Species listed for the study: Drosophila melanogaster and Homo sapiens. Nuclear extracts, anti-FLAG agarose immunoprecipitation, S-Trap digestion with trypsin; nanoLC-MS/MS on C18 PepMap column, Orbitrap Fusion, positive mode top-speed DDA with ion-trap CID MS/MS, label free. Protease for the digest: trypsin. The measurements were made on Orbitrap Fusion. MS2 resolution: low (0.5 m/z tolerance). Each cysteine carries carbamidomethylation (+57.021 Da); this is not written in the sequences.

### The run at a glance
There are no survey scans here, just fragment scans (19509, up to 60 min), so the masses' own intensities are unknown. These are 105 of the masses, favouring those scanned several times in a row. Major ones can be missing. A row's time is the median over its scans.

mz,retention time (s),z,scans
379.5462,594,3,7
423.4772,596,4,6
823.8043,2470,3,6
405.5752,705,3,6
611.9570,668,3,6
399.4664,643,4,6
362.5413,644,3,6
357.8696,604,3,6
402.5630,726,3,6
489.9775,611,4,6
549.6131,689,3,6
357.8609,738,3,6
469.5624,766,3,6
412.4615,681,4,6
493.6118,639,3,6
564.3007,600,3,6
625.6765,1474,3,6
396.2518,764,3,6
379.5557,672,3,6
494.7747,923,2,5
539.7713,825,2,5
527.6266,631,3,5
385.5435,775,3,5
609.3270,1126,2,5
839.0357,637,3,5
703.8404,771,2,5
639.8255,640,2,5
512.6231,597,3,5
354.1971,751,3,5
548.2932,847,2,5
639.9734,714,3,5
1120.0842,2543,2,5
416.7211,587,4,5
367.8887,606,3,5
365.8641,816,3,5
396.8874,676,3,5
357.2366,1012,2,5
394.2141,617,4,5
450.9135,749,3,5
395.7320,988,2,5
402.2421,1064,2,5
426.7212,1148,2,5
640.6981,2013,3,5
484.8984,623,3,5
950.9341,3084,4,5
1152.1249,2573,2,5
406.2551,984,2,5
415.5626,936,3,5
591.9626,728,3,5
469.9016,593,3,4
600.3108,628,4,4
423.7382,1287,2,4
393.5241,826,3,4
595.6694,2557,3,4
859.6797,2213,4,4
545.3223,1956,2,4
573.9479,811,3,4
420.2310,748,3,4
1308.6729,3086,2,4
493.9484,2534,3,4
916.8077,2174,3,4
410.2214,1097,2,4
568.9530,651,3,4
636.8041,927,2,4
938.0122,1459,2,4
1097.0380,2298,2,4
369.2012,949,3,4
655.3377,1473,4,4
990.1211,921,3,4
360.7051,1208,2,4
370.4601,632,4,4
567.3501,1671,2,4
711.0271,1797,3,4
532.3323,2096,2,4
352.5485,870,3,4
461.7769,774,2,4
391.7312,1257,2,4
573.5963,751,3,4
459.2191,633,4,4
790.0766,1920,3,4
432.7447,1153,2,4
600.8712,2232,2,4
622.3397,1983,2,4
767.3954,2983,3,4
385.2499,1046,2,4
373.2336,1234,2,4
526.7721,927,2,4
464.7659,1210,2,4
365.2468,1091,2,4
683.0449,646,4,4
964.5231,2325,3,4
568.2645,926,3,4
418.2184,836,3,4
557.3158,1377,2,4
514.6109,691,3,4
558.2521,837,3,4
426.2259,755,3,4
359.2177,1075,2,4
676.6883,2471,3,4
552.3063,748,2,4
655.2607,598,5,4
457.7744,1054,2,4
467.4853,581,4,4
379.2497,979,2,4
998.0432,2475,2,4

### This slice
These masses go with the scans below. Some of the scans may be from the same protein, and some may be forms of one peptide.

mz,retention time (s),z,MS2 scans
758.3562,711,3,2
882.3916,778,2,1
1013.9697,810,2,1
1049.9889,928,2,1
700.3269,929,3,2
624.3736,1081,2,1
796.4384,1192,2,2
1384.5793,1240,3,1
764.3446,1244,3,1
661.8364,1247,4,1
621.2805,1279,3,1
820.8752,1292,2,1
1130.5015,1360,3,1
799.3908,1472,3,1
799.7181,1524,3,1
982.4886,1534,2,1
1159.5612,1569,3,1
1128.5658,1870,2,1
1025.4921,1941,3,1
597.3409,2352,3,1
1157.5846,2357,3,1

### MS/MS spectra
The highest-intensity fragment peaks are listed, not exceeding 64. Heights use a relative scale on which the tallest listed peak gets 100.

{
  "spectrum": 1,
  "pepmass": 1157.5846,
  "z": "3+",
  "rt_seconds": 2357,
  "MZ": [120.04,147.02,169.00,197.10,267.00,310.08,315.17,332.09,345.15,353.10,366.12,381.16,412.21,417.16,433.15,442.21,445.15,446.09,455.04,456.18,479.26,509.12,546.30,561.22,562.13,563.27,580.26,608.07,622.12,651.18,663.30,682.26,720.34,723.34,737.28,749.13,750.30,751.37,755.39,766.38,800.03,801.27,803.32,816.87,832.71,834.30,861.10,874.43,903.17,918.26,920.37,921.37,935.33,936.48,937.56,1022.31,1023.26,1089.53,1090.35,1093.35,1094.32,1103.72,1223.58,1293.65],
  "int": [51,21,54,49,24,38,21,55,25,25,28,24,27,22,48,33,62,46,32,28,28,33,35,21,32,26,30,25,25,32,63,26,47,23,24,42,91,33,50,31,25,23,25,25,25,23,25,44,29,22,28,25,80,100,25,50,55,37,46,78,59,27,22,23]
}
Fragment ions: 147.02 [y1 +K]; 433.15 [y4 +SQA]; 562.13 [y5 +E]; 663.30 [y6 +T]; 332.09 [y6(2+)]; 750.30 [y7 +S]; 935.33 [y9 +GQ]; 1022.31 [y10 +S]; 1093.35 [y11 +A]; 366.12 [b3 +FFA]; 479.26 [b4 +L]; 353.10 [b6(2+) +KP]; 800.03 [b14(2+)]; 1089.53 [b20(2+)]; 918.26 [y9-17]; 267.00 [a2]; 120.04 [imm(F)]; 751.37 [y7 M+1]; 1094.32 [y11 M+1]
Peptide: FFALKPLEDFFTAAPVLAQAAEASGQSTESQAK [highly likely, 90%]
Protein: ATP-dependent RNA helicase DDX54 (CG6994, Q8SY39, Drosophila melanogaster)

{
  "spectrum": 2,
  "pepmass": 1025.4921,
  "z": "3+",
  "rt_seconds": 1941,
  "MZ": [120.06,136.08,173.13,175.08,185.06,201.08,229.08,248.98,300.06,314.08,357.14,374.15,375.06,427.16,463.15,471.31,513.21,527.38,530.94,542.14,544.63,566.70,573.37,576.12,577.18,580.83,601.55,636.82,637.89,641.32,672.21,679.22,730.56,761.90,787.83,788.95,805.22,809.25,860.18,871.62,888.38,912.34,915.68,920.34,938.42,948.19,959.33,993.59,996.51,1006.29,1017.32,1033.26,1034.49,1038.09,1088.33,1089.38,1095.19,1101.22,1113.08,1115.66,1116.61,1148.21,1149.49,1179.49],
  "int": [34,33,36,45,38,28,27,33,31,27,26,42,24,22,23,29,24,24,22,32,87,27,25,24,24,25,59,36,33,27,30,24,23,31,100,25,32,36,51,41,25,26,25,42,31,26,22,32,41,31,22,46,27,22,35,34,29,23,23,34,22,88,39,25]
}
Fragment ions: 175.08 [y1 +R]; 576.12 [y5]; 805.22 [y7 +ND]; 920.34 [y8 +D]; 1033.26 [y9 +L]; 1148.21 [y10 +D]; 787.83 [y14(2+)]; 993.59 [y18(2+)]; 996.51 [y27(3+)]; 860.18 [b8]; 959.33 [b9 +V]; 1088.33 [b10 +E]; 544.63 [b10(2+)]; 636.82 [b12(2+) +LA]; 374.15 [y3 or b7(2+)]
Peptide: STTDREGIVELALDPSELDLDNDAMAQR [highly likely, 90%]
Protein: LD45152p (Sf3b2, Q9VQK7, Drosophila melanogaster)

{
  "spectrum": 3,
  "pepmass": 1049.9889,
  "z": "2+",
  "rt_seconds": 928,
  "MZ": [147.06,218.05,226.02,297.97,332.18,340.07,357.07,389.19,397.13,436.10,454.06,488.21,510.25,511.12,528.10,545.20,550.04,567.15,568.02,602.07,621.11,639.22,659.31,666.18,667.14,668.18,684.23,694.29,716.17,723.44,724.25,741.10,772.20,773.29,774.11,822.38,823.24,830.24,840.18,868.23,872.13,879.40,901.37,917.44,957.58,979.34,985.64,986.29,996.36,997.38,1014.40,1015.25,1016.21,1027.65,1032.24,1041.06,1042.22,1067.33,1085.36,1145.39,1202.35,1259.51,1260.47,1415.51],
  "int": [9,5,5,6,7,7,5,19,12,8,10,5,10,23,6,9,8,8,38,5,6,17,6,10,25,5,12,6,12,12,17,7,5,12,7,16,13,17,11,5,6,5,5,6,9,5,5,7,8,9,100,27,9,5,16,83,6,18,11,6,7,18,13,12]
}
Fragment ions: 147.06 [y1 +K]; 218.05 [y2 +A]; 332.18 [y3 +N]; 389.19 [y4 +G]; 488.21 [y5 +V]; 545.20 [y6 +G]; 659.31 [y8 +GG]; 716.17 [y9 +G]; 773.29 [y10 +G]; 830.24 [y11 +G]; 917.44 [y12 +S]; 1014.40 [y13 +P]; 1145.39 [y14 +M]; 1202.35 [y15 +G]; 1259.51 [y16 +G]; 1415.51 [y18 +GV]; 957.58 [y26(2+)]; 357.07 [b5]; 528.10 [b8 +GGG]; 684.23 [b10 +GV]; 741.10 [b11 +G]; 840.18 [b12 +V]; 1085.36 [b15 +GGM]; 996.36 [y13-18]; 997.38 [y13-17]; 226.02 [b3-17]; 340.07 [b5-17]; 397.13 [b6-17]; 454.06 [b7-17]; 510.25 [b8-18]; 511.12 [b8-17]; 567.15 [b9-18]; 568.02 [b9-17]; 666.18 [b10-18]; 667.14 [b10-17]; 724.25 [b11-17]; 822.38 [b12-18]; 879.40 [b13-18]; 1067.33 [b15-18]; 1041.06 [precursor-18(2+)]; 668.18 [b10-17 M+1]; 774.11 [y10 M+1]; 1015.25 [y13 M+1]; 1260.47 [y16 M+1]
Peptide: QGGGGGGGGVGVGGMPSGGGGGGVGNAK [almost certain, 99%]
Protein: Discs overgrown protein kinase (dco, O76324, Drosophila melanogaster)

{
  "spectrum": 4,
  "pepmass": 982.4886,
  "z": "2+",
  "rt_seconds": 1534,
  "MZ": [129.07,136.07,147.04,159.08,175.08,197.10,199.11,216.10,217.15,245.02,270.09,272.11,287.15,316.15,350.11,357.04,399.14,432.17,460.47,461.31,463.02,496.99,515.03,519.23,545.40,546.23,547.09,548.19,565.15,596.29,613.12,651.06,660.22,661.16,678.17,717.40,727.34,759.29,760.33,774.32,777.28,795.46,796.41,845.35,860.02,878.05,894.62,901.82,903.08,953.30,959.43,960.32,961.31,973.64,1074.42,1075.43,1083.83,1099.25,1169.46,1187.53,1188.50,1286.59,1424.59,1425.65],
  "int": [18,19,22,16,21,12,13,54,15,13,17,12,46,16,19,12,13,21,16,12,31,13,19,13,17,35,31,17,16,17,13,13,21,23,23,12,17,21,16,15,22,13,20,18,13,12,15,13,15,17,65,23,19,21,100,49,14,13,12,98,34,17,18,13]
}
Fragment ions: 175.08 [y1 +R]; 546.23 [y6]; 774.32 [y8 +EV]; 959.43 [y10 +GQ]; 1074.42 [y11 +N[Deamidated]]; 1187.53 [y12 +L]; 1286.59 [y13 +V]; 216.10 [b2 +SQ]; 287.15 [b3 +A]; 565.15 [b5 +YD]; 678.17 [b6 +L]; 777.28 [b7 +V]; 660.22 [b6-18]; 661.16 [b6-17]; 759.29 [b7-18]; 270.09 [b3-17 or y2-18]; 432.17 [y4 or b4-18]; 973.64 [precursor-18(2+)]; 136.07 [imm(Y)]; 960.32 [y10 M+1]; 1075.43 [y11 M+1]; 1188.50 [y12 M+1]
Peptide: SQAYDLVLN[Deamidated]GQEVGGGSIR [almost certain, 98%]
Protein: Aspartyl-tRNA synthetase, mitochondrial, isoform D (AspRS-m, M9PDL2, Drosophila melanogaster)

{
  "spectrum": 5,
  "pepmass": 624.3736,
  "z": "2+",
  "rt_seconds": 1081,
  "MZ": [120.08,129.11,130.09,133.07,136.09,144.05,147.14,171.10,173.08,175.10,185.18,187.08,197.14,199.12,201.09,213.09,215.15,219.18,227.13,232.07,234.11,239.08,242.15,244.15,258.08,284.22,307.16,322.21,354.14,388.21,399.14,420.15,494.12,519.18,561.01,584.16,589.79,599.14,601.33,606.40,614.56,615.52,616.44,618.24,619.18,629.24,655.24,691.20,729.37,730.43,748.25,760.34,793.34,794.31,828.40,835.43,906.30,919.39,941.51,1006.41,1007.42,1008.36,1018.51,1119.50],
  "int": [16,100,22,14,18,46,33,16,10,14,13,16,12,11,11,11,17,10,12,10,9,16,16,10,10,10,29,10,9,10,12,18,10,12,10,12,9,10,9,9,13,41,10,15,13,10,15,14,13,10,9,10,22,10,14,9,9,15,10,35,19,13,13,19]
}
Fragment ions: 147.14 [y1 +K]; 307.16 [y2 +C]; 420.15 [y3 +L]; 519.18 [y4 +V]; 618.24 [y5 +V]; 919.39 [y8 +TSI]; 1006.41 [y9 +S]; 1119.50 [y10 +L]; 242.15 [b2 +KL]; 729.37 [b7]; 828.40 [b8 +V]; 941.51 [b9 +L]; 129.11 [y1-18]; 615.52 [precursor-18(2+)]; 1007.42 [y9 M+1]
Peptide: KLSTSIVVLCK [almost certain, 99%]
Protein: Discs overgrown protein kinase (dco, O76324, Drosophila melanogaster)

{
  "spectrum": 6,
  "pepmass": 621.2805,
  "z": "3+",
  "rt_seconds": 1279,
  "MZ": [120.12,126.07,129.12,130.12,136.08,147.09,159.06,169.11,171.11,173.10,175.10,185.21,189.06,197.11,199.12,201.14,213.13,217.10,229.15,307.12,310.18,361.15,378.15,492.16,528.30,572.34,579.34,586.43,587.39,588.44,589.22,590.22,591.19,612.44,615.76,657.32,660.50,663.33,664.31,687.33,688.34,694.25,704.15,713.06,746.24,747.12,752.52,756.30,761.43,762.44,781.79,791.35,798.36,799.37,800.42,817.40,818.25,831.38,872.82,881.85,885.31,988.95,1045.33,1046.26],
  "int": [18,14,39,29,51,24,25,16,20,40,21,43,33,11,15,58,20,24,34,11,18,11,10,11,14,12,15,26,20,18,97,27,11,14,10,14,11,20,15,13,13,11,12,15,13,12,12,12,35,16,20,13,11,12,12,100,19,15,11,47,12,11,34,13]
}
Fragment ions: 175.10 [y1 +R]; 492.16 [y3 +WM]; 589.22 [y4 +P]; 704.15 [y5 +D]; 791.35 [y6 +S]; 746.24 [y12(2+)]; 781.79 [y13(2+) +A]; 817.40 [y14(2+) +A]; 881.85 [y15(2+) +E]; 229.15 [b2 +VE]; 756.30 [b8]; 885.31 [b9 +E]; 572.34 [y4-17]; 687.33 [y5-17]; 201.14 [a2]; 159.06 [imm(W)]; 590.22 [y4 M+1]
Peptide: VEAAGRGDEWSDPWMR [almost certain, 99%]
Protein: FI03239p (Dmel\CG1677, Q9W3R9, Drosophila melanogaster)

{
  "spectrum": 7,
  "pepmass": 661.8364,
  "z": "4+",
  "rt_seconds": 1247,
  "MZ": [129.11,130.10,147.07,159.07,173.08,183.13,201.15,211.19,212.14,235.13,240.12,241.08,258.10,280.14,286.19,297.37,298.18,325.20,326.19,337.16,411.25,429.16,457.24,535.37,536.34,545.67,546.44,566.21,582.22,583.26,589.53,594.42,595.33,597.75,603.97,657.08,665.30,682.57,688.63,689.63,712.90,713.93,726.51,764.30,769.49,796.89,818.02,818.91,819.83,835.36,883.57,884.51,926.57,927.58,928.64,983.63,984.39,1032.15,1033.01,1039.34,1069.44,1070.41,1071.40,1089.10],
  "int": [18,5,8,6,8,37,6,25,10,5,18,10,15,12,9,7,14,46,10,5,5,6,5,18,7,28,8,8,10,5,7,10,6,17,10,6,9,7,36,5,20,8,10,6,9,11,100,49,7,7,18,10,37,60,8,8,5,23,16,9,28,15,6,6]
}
Fragment ions: 457.24 [y4]; 594.42 [y5 +H]; 665.30 [y6 +A]; 835.36 [y8 +AV]; 1069.44 [y10 +PH]; 535.37 [y10(2+)]; 712.90 [y13(2+) +SMH]; 769.49 [y14(2+) +L]; 818.02 [y15(2+) +P]; 883.57 [y16(2+) +M]; 589.53 [y16(3+)]; 926.57 [y17(2+) +S]; 983.63 [y18(2+) +L]; 1032.15 [y19(2+) +P]; 688.63 [y19(3+)]; 1089.10 [y20(2+) +N]; 726.51 [y20(3+)]; 258.10 [b2 +EQ]; 582.22 [b5 +PLN]; 240.12 [b2-18]; 337.16 [b3-18]; 603.97 [y11(2+) or b16(3+)]; 1070.41 [y10 M+1]
Peptide: EQPLNPLSMPLSMHPHAVAHANPR [almost certain, 99%]
Protein: FI03239p (Dmel\CG1677, Q9W3R9, Drosophila melanogaster)

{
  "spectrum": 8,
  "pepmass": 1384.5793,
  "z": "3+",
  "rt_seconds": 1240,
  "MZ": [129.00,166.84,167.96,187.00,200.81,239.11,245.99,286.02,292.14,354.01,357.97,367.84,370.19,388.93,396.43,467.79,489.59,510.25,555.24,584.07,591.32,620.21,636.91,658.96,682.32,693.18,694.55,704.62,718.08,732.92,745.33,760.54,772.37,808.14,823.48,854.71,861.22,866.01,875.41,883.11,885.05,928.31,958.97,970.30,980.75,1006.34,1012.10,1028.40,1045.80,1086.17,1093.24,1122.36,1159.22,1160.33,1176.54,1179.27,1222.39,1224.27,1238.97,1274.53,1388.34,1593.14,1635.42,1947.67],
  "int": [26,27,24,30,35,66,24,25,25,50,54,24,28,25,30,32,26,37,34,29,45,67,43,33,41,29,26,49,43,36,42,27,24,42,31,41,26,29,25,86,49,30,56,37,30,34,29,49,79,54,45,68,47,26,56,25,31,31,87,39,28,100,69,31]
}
Fragment ions: 245.99 [y4(2+)]; 591.32 [y5 +T]; 1006.34 [y9]; 1093.24 [y10 +S]; 1222.39 [y11 +E]; 1045.80 [y19(2+)]; 1238.97 [y22(2+) +CPE]; 239.11 [b2 +TH]; 354.01 [b3 +D]; 584.07 [b5 +DD]; 883.11 [b8 +ALD]; 129.00 [y1-18]; 1012.10 [b9-18]; 1159.22 [b10 or y21(2+)]
Peptide: THDDDALDFEAEEGECPEQAKEPSPMESTANETNQTK at M+1 [highly likely, 90%]
Protein: FI03239p (Dmel\CG1677, Q9W3R9, Drosophila melanogaster)

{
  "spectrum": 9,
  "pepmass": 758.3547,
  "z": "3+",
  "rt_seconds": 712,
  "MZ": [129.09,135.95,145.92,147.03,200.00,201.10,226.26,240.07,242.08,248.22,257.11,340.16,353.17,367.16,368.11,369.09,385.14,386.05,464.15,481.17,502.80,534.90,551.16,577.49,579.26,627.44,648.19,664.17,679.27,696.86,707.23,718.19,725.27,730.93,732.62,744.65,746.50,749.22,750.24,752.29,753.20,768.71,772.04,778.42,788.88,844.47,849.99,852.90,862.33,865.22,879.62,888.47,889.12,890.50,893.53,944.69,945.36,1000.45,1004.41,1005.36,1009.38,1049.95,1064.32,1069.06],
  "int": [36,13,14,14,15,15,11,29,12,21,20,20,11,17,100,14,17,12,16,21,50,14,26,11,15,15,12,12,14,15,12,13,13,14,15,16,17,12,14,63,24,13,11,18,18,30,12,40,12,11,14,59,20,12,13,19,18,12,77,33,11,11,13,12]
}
Fragment ions: 248.22 [y2 +TK]; 464.15 [y4 +SE]; 579.26 [y5 +D]; 707.23 [y6 +K]; 778.42 [y7 +A]; 1004.41 [y9 +PE]; 788.88 [y14(2+)]; 852.90 [y15(2+) +Q]; 888.47 [y16(2+) +A]; 257.11 [b2 +QQ]; 385.14 [b3 +Q]; 129.09 [y1-18]; 240.07 [b2-17]; 367.16 [b3-18]; 368.11 [b3-17]; 502.80 [y13(3+) or y9(2+)]; 1009.38 [y18(2+) or b9-17]; 752.29 [precursor-18(3+)]; 369.09 [b3-17 M+1]; 1005.36 [y9 M+1]
Peptide: QQQLAQAEENEPEAKDSETK [almost certain, 99%]
Protein: LD45152p (Sf3b2, Q9VQK7, Drosophila melanogaster)

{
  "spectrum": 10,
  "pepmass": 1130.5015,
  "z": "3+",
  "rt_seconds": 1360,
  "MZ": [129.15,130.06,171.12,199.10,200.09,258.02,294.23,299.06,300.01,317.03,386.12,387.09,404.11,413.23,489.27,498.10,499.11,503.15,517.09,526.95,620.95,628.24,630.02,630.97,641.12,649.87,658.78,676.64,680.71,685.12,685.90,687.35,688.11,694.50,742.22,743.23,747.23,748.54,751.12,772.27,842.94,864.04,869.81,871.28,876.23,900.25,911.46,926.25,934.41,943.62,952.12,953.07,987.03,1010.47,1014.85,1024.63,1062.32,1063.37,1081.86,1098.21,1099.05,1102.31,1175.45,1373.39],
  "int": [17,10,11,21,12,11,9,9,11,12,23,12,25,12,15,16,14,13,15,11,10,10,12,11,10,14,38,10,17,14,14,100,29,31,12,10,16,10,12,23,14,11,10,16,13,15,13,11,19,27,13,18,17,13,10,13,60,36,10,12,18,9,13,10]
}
Fragment ions: 404.11 [y3 +EQK]; 503.15 [y4 +V]; 747.23 [y6 +DE]; 876.23 [y7 +E]; 1062.32 [y9 +GE]; 1175.45 [y10 +L]; 687.35 [y12(2+) +PT]; 489.27 [b4]; 772.27 [b7 +PAD]; 658.78 [b12(2+)]; 694.50 [b13(2+) +A]; 258.02 [y2-17]; 386.12 [y3-18]; 1099.05 [b21-18(2+)]; 1063.37 [y9 M+1]
Peptide: NSMRPADENEDGAISNDSLPTLGEEDEVEQK [almost certain, 99%]
Protein: FI03239p (Dmel\CG1677, Q9W3R9, Drosophila melanogaster)

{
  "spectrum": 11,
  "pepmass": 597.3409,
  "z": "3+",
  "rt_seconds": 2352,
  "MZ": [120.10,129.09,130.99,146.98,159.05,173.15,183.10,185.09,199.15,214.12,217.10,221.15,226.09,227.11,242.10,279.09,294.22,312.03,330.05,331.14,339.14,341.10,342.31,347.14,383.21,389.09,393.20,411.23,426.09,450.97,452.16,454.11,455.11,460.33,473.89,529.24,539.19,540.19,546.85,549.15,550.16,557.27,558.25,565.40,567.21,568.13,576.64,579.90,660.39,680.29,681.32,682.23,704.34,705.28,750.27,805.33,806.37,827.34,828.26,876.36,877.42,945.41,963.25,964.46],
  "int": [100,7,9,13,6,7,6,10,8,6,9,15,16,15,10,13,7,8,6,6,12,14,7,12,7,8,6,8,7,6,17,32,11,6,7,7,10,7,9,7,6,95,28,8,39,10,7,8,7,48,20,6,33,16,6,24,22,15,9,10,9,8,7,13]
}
Fragment ions: 146.98 [y1 +K]; 347.14 [y3 +TV]; 460.33 [y4 +L]; 557.27 [y5 +P]; 279.09 [y5(2+)]; 704.34 [y6 +F]; 805.33 [y7 +T]; 876.36 [y8 +A]; 341.10 [b3 +DPQ]; 454.11 [b4 +I]; 567.21 [b5 +L]; 680.29 [b6 +L]; 827.34 [b7 +F]; 129.09 [y1-18]; 330.05 [y3-17]; 945.41 [y9-18]; 546.85 [y10-18(2+)]; 549.15 [b5-18]; 185.09 [a2]; 426.09 [a4]; 539.19 [a5 or y5-18]; 120.10 [imm(F)]; 455.11 [b4 M+1]; 558.25 [y5 M+1]; 568.13 [b5 M+1]; 681.32 [b6 M+1]; 705.28 [y6 M+1]; 828.26 [b7 M+1]
Peptide: DPQILLFSATFPLTVK [almost certain, 99%]
Protein: ATP-dependent RNA helicase me31b (me31B, P23128, Drosophila melanogaster)

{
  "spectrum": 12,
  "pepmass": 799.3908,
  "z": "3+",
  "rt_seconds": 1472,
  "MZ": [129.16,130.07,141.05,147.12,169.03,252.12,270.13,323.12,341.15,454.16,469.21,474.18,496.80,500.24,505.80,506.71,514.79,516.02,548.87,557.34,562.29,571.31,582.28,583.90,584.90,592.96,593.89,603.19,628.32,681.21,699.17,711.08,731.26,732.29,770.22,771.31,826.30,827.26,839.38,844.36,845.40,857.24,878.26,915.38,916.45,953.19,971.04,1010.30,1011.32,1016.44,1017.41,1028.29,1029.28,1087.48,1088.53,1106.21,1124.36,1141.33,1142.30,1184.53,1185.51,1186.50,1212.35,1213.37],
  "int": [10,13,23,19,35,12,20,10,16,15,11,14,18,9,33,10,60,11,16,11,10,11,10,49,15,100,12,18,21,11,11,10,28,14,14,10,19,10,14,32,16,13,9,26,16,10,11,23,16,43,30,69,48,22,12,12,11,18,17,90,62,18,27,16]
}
Fragment ions: 147.12 [y1 +K]; 474.18 [y4 +DLV]; 603.19 [y5 +E]; 731.26 [y6 +Q]; 844.36 [y7 +L]; 915.38 [y8 +A]; 1016.44 [y9 +T]; 1087.48 [y10 +A]; 1184.53 [y11 +P]; 592.96 [y11(2+)]; 628.32 [y12(2+) +A]; 469.21 [b4]; 699.17 [b6 +DD]; 770.22 [b7 +A]; 857.24 [b8 +S]; 1028.29 [b10 +NG]; 514.79 [b10(2+)]; 1141.33 [b11 +L]; 571.31 [b11(2+)]; 1212.35 [b12 +A]; 341.15 [y3-18]; 562.29 [b11-18(2+)]; 1010.30 [b10-18 or b20-18(2+)]; 732.29 [y6 M+1]; 845.40 [y7 M+1]; 916.45 [y8 M+1]; 1017.41 [y9 M+1]; 1029.28 [b10 M+1]; 1088.53 [y10 M+1]; 1185.51 [y11 M+1]; 1213.37 [b12 M+1]
Peptide: ETHTDDASNGLAPATALQEDLVK [almost certain, 99%]
Protein: FI03239p (Dmel\CG1677, Q9W3R9, Drosophila melanogaster)

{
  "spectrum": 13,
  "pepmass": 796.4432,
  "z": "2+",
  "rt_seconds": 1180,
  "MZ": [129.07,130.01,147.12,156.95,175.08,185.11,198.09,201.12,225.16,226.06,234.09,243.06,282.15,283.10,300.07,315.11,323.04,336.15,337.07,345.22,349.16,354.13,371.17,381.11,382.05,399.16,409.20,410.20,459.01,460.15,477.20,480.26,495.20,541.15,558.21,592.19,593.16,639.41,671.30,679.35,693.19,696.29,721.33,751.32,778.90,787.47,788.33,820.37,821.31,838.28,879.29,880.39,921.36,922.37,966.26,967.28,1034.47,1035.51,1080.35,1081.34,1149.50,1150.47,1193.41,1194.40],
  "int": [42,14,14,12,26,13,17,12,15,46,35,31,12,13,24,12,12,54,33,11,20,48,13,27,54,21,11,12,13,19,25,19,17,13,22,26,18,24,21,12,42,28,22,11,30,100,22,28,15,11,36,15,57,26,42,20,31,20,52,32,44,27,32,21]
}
Fragment ions: 175.08 [y1 +R]; 409.20 [y3 +YA]; 480.26 [y4 +A]; 721.33 [y6 +QI]; 820.37 [y7 +V]; 921.36 [y8 +T]; 1034.47 [y9 +I]; 1149.50 [y10 +D]; 639.41 [y11(2+) +K]; 696.29 [y12(2+) +N]; 201.12 [b2 +LS]; 315.11 [b3 +N]; 558.21 [b5 +KD]; 671.30 [b6 +I]; 592.19 [b11(2+)]; 156.95 [y1-18]; 541.15 [b5-17]; 787.47 [precursor-18(2+)]; 821.31 [y7 M+1]; 922.37 [y8 M+1]; 1035.51 [y9 M+1]; 1150.47 [y10 M+1]
Peptide: LSNKDITVQIAYAR [almost certain, 99%]
Protein: Large ribosomal subunit protein uL18 (RpL5, Q9W5R8, Drosophila melanogaster)

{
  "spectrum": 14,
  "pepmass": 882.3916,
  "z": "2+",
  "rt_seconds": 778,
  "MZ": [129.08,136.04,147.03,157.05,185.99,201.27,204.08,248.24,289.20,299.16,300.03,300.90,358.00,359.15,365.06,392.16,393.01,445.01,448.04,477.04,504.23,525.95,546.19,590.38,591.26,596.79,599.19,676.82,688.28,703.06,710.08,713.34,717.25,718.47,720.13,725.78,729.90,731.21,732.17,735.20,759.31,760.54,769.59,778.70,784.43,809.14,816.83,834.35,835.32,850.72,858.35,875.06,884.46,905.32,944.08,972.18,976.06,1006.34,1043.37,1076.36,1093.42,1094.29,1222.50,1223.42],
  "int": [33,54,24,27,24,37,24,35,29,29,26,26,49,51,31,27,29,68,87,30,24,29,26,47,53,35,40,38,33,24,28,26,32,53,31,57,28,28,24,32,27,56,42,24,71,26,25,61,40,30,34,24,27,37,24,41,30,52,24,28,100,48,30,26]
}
Fragment ions: 147.03 [y1 +K]; 248.24 [y2 +T]; 591.26 [y5 +TNQ]; 834.35 [y7 +NE]; 905.32 [y8 +A]; 1006.34 [y9 +T]; 504.23 [y9(2+)]; 1093.42 [y10 +S]; 1222.50 [y11 +E]; 725.78 [y13(2+) +PM]; 129.08 [y1-18]; 1076.36 [y10-17]; 393.01 [b4-18]; 835.32 [y7 M+1]; 1094.29 [y10 M+1]; 1223.42 [y11 M+1]
Peptide: EPSPMESTANETNQTK [almost certain, 99%]
Protein: FI03239p (Dmel\CG1677, Q9W3R9, Drosophila melanogaster)

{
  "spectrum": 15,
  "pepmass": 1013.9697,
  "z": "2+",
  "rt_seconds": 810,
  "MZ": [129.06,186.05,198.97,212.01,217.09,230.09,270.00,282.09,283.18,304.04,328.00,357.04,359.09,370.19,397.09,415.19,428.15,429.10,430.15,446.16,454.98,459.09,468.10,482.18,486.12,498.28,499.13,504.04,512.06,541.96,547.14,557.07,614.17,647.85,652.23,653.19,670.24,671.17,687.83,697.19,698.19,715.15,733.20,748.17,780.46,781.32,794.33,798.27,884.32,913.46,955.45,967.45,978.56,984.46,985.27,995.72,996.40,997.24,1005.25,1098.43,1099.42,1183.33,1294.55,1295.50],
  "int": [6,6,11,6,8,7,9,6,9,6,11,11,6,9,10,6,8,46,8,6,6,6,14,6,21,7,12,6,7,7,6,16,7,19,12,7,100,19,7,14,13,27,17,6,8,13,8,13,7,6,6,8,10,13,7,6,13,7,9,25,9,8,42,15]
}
Fragment ions: 429.10 [y4]; 670.24 [y7 +PGS]; 798.27 [y8 +Q]; 913.46 [y9 +D]; 984.46 [y10 +A]; 1098.43 [y11 +N]; 1294.55 [y13 +PV]; 647.85 [y13(2+)]; 217.09 [b2 +ES]; 504.04 [b5 +ESA]; 733.20 [b8 +AGT]; 129.06 [y1-18]; 498.28 [y5-18]; 499.13 [y5-17]; 652.23 [y7-18]; 780.46 [y8-18]; 781.32 [y8-17]; 967.45 [y10-17]; 198.97 [b2-18]; 328.00 [b3-18]; 415.19 [b4-18]; 486.12 [b5-18]; 557.07 [b6-18]; 614.17 [b7-18]; 715.15 [b8-18]; 547.14 [a6]; 430.15 [y4 M+1]; 671.17 [y7 M+1]; 985.27 [y10 M+1]; 1099.42 [y11 M+1]; 1295.50 [y13 M+1]
Peptide: ESESAAGTPVNADQPGSPNAK [almost certain, 99%]
Protein: FI03239p (Dmel\CG1677, Q9W3R9, Drosophila melanogaster)

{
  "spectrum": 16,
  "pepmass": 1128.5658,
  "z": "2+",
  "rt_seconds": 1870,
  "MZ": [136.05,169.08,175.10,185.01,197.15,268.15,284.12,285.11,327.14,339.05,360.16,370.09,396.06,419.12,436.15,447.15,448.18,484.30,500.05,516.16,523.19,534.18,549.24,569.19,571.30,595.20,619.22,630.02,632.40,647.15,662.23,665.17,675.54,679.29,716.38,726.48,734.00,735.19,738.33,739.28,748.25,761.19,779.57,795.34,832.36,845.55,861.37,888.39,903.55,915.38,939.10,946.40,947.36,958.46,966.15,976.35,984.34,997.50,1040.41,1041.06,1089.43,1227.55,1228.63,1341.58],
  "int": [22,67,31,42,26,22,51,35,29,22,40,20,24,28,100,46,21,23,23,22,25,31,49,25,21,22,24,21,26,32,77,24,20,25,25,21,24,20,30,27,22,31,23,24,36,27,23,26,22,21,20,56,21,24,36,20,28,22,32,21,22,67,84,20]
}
Fragment ions: 175.10 [y1 +R]; 436.15 [y3 +CT]; 549.24 [y4 +I]; 662.23 [y5 +L]; 761.19 [y6 +V]; 832.36 [y7 +A]; 946.40 [y8 +N]; 1227.55 [y11 +PAL]; 1341.58 [y12 +N]; 185.01 [b2 +SP]; 284.12 [b3 +V]; 447.15 [b4 +Y]; 534.18 [b5 +S]; 665.17 [b6 +M]; 915.38 [b8 +SY]; 516.16 [b5-18]; 647.15 [b6-18]; 419.12 [a4 or y3-17]; 136.05 [imm(Y)]; 947.36 [y8 M+1]
Peptide: SPVYSMSYNPALNAVLICTR [almost certain, 99%]
Protein: Coatomer subunit alpha (alphaCOP, Q9W0B8, Drosophila melanogaster)

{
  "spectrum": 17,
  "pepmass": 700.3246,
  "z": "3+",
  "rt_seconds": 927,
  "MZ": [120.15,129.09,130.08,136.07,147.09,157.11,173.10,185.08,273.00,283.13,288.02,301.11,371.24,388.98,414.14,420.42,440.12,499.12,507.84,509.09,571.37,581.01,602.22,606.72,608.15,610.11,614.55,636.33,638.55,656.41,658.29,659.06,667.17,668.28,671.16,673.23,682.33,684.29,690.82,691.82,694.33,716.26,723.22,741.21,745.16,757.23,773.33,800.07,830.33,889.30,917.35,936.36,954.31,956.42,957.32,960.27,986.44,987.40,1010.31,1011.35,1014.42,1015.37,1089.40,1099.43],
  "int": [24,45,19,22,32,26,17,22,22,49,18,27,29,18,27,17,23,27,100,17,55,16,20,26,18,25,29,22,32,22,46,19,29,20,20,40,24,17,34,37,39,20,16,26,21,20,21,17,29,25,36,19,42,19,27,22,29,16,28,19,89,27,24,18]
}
Same neutral mass as scan 3, in a different charge state and at about the same time. Recurring here: scan 3's b11, y1, y9, y10, y11, y12, y13 and y26(2+).
Fragment ions: 147.09 [y1 +K]; 602.22 [y7]; 716.26 [y9 +GG]; 773.33 [y10 +G]; 830.33 [y11 +G]; 917.35 [y12 +S]; 1014.42 [y13 +P]; 507.84 [y13(2+)]; 957.32 [y26(2+)]; 414.14 [b6]; 684.29 [b10]; 741.21 [b11 +G]; 954.31 [b14 +VGG]; 129.09 [y1-18]; 667.17 [b10-17]; 723.22 [b11-18]; 936.36 [b14-18]; 694.33 [precursor-18(3+)]; 1015.37 [y13 M+1]
Peptide: QGGGGGGGGVGVGGMPSGGGGGGVGNAK [almost certain, 99%]
Protein: Discs overgrown protein kinase (dco, O76324, Drosophila melanogaster)

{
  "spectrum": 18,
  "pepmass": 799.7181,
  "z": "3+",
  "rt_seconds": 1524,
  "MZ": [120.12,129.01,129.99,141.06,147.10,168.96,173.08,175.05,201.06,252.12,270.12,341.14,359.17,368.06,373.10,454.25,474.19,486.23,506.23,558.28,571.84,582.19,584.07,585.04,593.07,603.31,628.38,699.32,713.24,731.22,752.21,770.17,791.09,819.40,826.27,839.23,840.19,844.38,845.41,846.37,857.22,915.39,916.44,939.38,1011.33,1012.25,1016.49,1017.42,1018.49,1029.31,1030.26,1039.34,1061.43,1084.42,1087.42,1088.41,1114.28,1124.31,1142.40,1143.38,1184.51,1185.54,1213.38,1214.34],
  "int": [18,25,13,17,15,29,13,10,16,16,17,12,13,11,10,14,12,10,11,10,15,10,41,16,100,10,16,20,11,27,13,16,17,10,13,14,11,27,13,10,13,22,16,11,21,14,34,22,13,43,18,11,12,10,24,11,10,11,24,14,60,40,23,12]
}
Relative to scan 12, the neutral mass is about 0.98 Da heavier. Shared peaks include scan 12's y6, y7, y8, y9, y10, y11, y11(2+) and y12(2+).
Fragment ions: 147.10 [y1 +K]; 359.17 [y3 +LV]; 474.19 [y4 +D]; 603.31 [y5 +E]; 731.22 [y6 +Q]; 844.38 [y7 +L]; 915.39 [y8 +A]; 1016.49 [y9 +T]; 1087.42 [y10 +A]; 1184.51 [y11 +P]; 593.07 [y11(2+)]; 628.38 [y12(2+) +A]; 1084.42 [y21(2+)]; 368.06 [b3 +ETH]; 584.07 [b5 +TD]; 770.17 [b7 +DA]; 857.22 [b8 +S]; 1029.31 [b10 +N[Deamidated]G]; 1142.40 [b11 +L]; 571.84 [b11(2+)]; 1213.38 [b12 +A]; 129.01 [y1-18]; 752.21 [b7-18]; 839.23 [b8-18]; 1124.31 [b11-18]; 713.24 [y6-18 or y14(2+)]; 585.04 [b5 M+1]; 845.41 [y7 M+1]; 1017.42 [y9 M+1]; 1030.26 [b10 M+1]; 1088.41 [y10 M+1]; 1143.38 [b11 M+1]; 1185.54 [y11 M+1]; 1214.34 [b12 M+1]
Peptide: ETHTDDASN[Deamidated]GLAPATALQEDLVK [more likely than not, 75%]
Protein: FI03239p (Dmel\CG1677, Q9W3R9, Drosophila melanogaster), if the peptide is right

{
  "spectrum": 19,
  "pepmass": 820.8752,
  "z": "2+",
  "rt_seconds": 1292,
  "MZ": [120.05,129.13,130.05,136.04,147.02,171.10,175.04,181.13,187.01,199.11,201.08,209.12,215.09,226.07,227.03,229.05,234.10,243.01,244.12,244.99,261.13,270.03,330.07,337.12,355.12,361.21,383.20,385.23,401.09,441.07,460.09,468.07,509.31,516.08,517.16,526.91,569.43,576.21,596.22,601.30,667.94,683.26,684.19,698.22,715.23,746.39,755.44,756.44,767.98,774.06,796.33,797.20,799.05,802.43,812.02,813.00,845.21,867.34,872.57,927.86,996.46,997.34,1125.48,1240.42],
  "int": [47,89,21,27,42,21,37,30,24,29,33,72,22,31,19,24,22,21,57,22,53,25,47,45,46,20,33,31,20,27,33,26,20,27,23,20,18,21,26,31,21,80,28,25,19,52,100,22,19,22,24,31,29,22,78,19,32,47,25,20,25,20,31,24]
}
Fragment ions: 147.02 [y1 +K]; 261.13 [y2 +N]; 509.31 [y4 +TF]; 596.22 [y5 +S]; 683.26 [y6 +S]; 796.33 [y7 +I]; 867.34 [y8 +A]; 996.46 [y9 +E]; 1125.48 [y10 +E]; 1240.42 [y11 +D]; 755.44 [y14(2+) +PTA]; 229.05 [b2 +MP]; 330.07 [b3 +T]; 401.09 [b4 +A]; 516.08 [b5 +D]; 845.21 [b8 +EEA]; 129.13 [y1-18]; 243.01 [y2-18]; 383.20 [b4-18]; 201.08 [a2]; 812.02 [precursor-18(2+)]; 120.05 [imm(F)]; 684.19 [y6 M+1]
Peptide: MPTADEEAISSTFNK [almost certain, 99%]
Protein: ATP-dependent RNA helicase DDX54 (CG6994, Q8SY39, Drosophila melanogaster)

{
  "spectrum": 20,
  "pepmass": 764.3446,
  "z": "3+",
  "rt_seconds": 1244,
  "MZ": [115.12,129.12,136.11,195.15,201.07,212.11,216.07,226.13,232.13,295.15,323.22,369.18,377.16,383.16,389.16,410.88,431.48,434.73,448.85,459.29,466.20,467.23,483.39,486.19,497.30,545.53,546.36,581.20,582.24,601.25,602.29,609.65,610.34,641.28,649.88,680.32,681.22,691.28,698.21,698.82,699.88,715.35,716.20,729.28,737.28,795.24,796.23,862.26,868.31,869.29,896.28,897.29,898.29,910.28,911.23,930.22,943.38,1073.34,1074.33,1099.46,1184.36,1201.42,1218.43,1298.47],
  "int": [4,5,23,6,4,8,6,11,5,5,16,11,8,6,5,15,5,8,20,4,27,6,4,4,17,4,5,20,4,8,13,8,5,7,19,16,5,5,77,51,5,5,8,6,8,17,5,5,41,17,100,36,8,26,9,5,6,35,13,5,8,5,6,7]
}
Fragment ions: 232.13 [y2 +GR]; 466.20 [y4 +AY]; 581.20 [y5 +D]; 680.32 [y6 +V]; 795.24 [y7 +D]; 910.28 [y8 +D]; 1073.34 [y9 +Y]; 1201.42 [y10 +Q]; 1298.47 [y11 +P]; 649.88 [y11(2+)]; 698.21 [y12(2+) +P]; 602.29 [b5]; 383.16 [b6(2+) +Y]; 896.28 [b7 +M]; 448.85 [b7(2+)]; 497.30 [b8(2+) +P]; 1218.43 [b10 +PQ]; 609.65 [b10(2+)]; 691.28 [b11(2+) +Y]; 1184.36 [y10-17]; 737.28 [a6]; 868.31 [a7]; 467.23 [y4 M+1]; 582.24 [y5 M+1]; 681.22 [y6 M+1]; 796.23 [y7 M+1]; 897.29 [b7 M+1]; 911.23 [y8 M+1]; 1074.33 [y9 M+1]
Peptide: YGRPQYMPPQYDDVDAYGR [almost certain, 99%]
Protein: FI03239p (Dmel\CG1677, Q9W3R9, Drosophila melanogaster)

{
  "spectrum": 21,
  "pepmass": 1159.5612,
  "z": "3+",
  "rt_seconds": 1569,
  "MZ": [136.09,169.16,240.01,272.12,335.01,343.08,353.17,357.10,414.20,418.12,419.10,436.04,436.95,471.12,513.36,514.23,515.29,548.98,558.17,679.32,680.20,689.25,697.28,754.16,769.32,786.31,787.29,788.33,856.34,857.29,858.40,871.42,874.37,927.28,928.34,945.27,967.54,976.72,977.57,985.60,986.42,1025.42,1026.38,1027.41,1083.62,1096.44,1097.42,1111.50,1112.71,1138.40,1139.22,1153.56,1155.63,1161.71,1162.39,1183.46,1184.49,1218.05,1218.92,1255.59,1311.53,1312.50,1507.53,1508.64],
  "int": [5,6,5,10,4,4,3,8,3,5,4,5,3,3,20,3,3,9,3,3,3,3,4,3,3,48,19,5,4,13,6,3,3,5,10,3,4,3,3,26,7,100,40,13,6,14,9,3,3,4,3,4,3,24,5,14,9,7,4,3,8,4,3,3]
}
Fragment ions: 272.12 [y2 +PR]; 343.08 [y3 +A]; 414.20 [y4 +A]; 689.25 [y7 +SST]; 786.31 [y8 +P]; 857.29 [y9 +A]; 928.34 [y10 +A]; 1025.42 [y11 +P]; 513.36 [y11(2+)]; 1096.44 [y12 +A]; 1183.46 [y13 +S]; 871.42 [y20(2+)]; 985.60 [y22(2+) +PM]; 1161.71 [y25(2+) +RPV]; 335.01 [b3 +GNY]; 436.04 [b4 +T]; 1507.53 [b13]; 418.12 [b4-18]; 548.98 [y12(2+) or b5-18]; 1311.53 [y15 or b11]; 136.09 [imm(Y)]; 787.29 [y8 M+1]; 858.40 [y9 M+1]; 1026.38 [y11 M+1]; 1097.42 [y12 M+1]; 1184.49 [y13 M+1]; 1508.64 [b13 M+1]
Peptide: GNYTMFDNVIRPVPMQGGSTGASAPAAPSSTAAPR [almost certain, 99%]
Protein: FI03239p (Dmel\CG1677, Q9W3R9, Drosophila melanogaster)

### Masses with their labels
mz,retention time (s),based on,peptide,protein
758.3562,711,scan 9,QQQLAQAEENEPEAKDSETK,Sf3b2
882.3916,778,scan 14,EPSPMESTANETNQTK,FI03239p (Q9W3R9)
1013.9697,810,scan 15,ESESAAGTPVNADQPGSPNAK,FI03239p (Q9W3R9)
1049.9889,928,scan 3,QGGGGGGGGVGVGGMPSGGGGGGVGNAK,dco
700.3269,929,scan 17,QGGGGGGGGVGVGGMPSGGGGGGVGNAK,dco
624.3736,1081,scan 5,KLSTSIVVLCK,dco
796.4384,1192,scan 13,LSNKDITVQIAYAR,RpL5
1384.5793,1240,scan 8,THDDDALDFEAEEGECPEQAKEPSPMESTANETNQTK at M+1,FI03239p (Q9W3R9)
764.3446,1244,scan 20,YGRPQYMPPQYDDVDAYGR,FI03239p (Q9W3R9)
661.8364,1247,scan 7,EQPLNPLSMPLSMHPHAVAHANPR,FI03239p (Q9W3R9)
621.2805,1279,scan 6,VEAAGRGDEWSDPWMR,FI03239p (Q9W3R9)
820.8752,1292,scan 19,MPTADEEAISSTFNK,ATP-dependent RNA helicase DDX54 (Q8SY39)
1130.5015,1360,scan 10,NSMRPADENEDGAISNDSLPTLGEEDEVEQK,FI03239p (Q9W3R9)
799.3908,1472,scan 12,ETHTDDASNGLAPATALQEDLVK,FI03239p (Q9W3R9)
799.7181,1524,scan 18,ETHTDDASN[Deamidated]GLAPATALQEDLVK (uncertain),"FI03239p (Q9W3R9), if the peptide is right"
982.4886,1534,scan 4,SQAYDLVLN[Deamidated]GQEVGGGSIR,AspRS-m
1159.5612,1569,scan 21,GNYTMFDNVIRPVPMQGGSTGASAPAAPSSTAAPR,FI03239p (Q9W3R9)
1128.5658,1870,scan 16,SPVYSMSYNPALNAVLICTR,alphaCOP
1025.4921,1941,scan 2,STTDREGIVELALDPSELDLDNDAMAQR,Sf3b2
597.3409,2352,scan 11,DPQILLFSATFPLTVK,me31B
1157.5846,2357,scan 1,FFALKPLEDFFTAAPVLAQAAEASGQSTESQAK,ATP-dependent RNA helicase DDX54 (Q8SY39)

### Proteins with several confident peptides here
- Scans 1 and 19: 2 peptides of ATP-dependent RNA helicase DDX54 (CG6994, Q8SY39, Drosophila melanogaster). These scans cover residues 470-502 and 585-599 of its 827 residues.
- Scans 2 and 9: 2 peptides of LD45152p (Sf3b2, Q9VQK7, Drosophila melanogaster). These scans cover residues 153-172 and 671-698 of its 749 residues.
- Scans 3, 5 and 17: 2 peptides of Discs overgrown protein kinase (dco, O76324, Drosophila melanogaster). These scans cover residues 232-242 and 413-440 of its 440 residues.
- Scans 6, 7, 8, 10, 12, 14, 15, 20 and 21: 9 peptides of FI03239p (Dmel\CG1677, Q9W3R9, Drosophila melanogaster). These scans cover residues 135-155, 206-236, 256-315, 446-480, 606-629, 646-664 and 696-711 of its 1000 residues. Scan 18 may belong here too.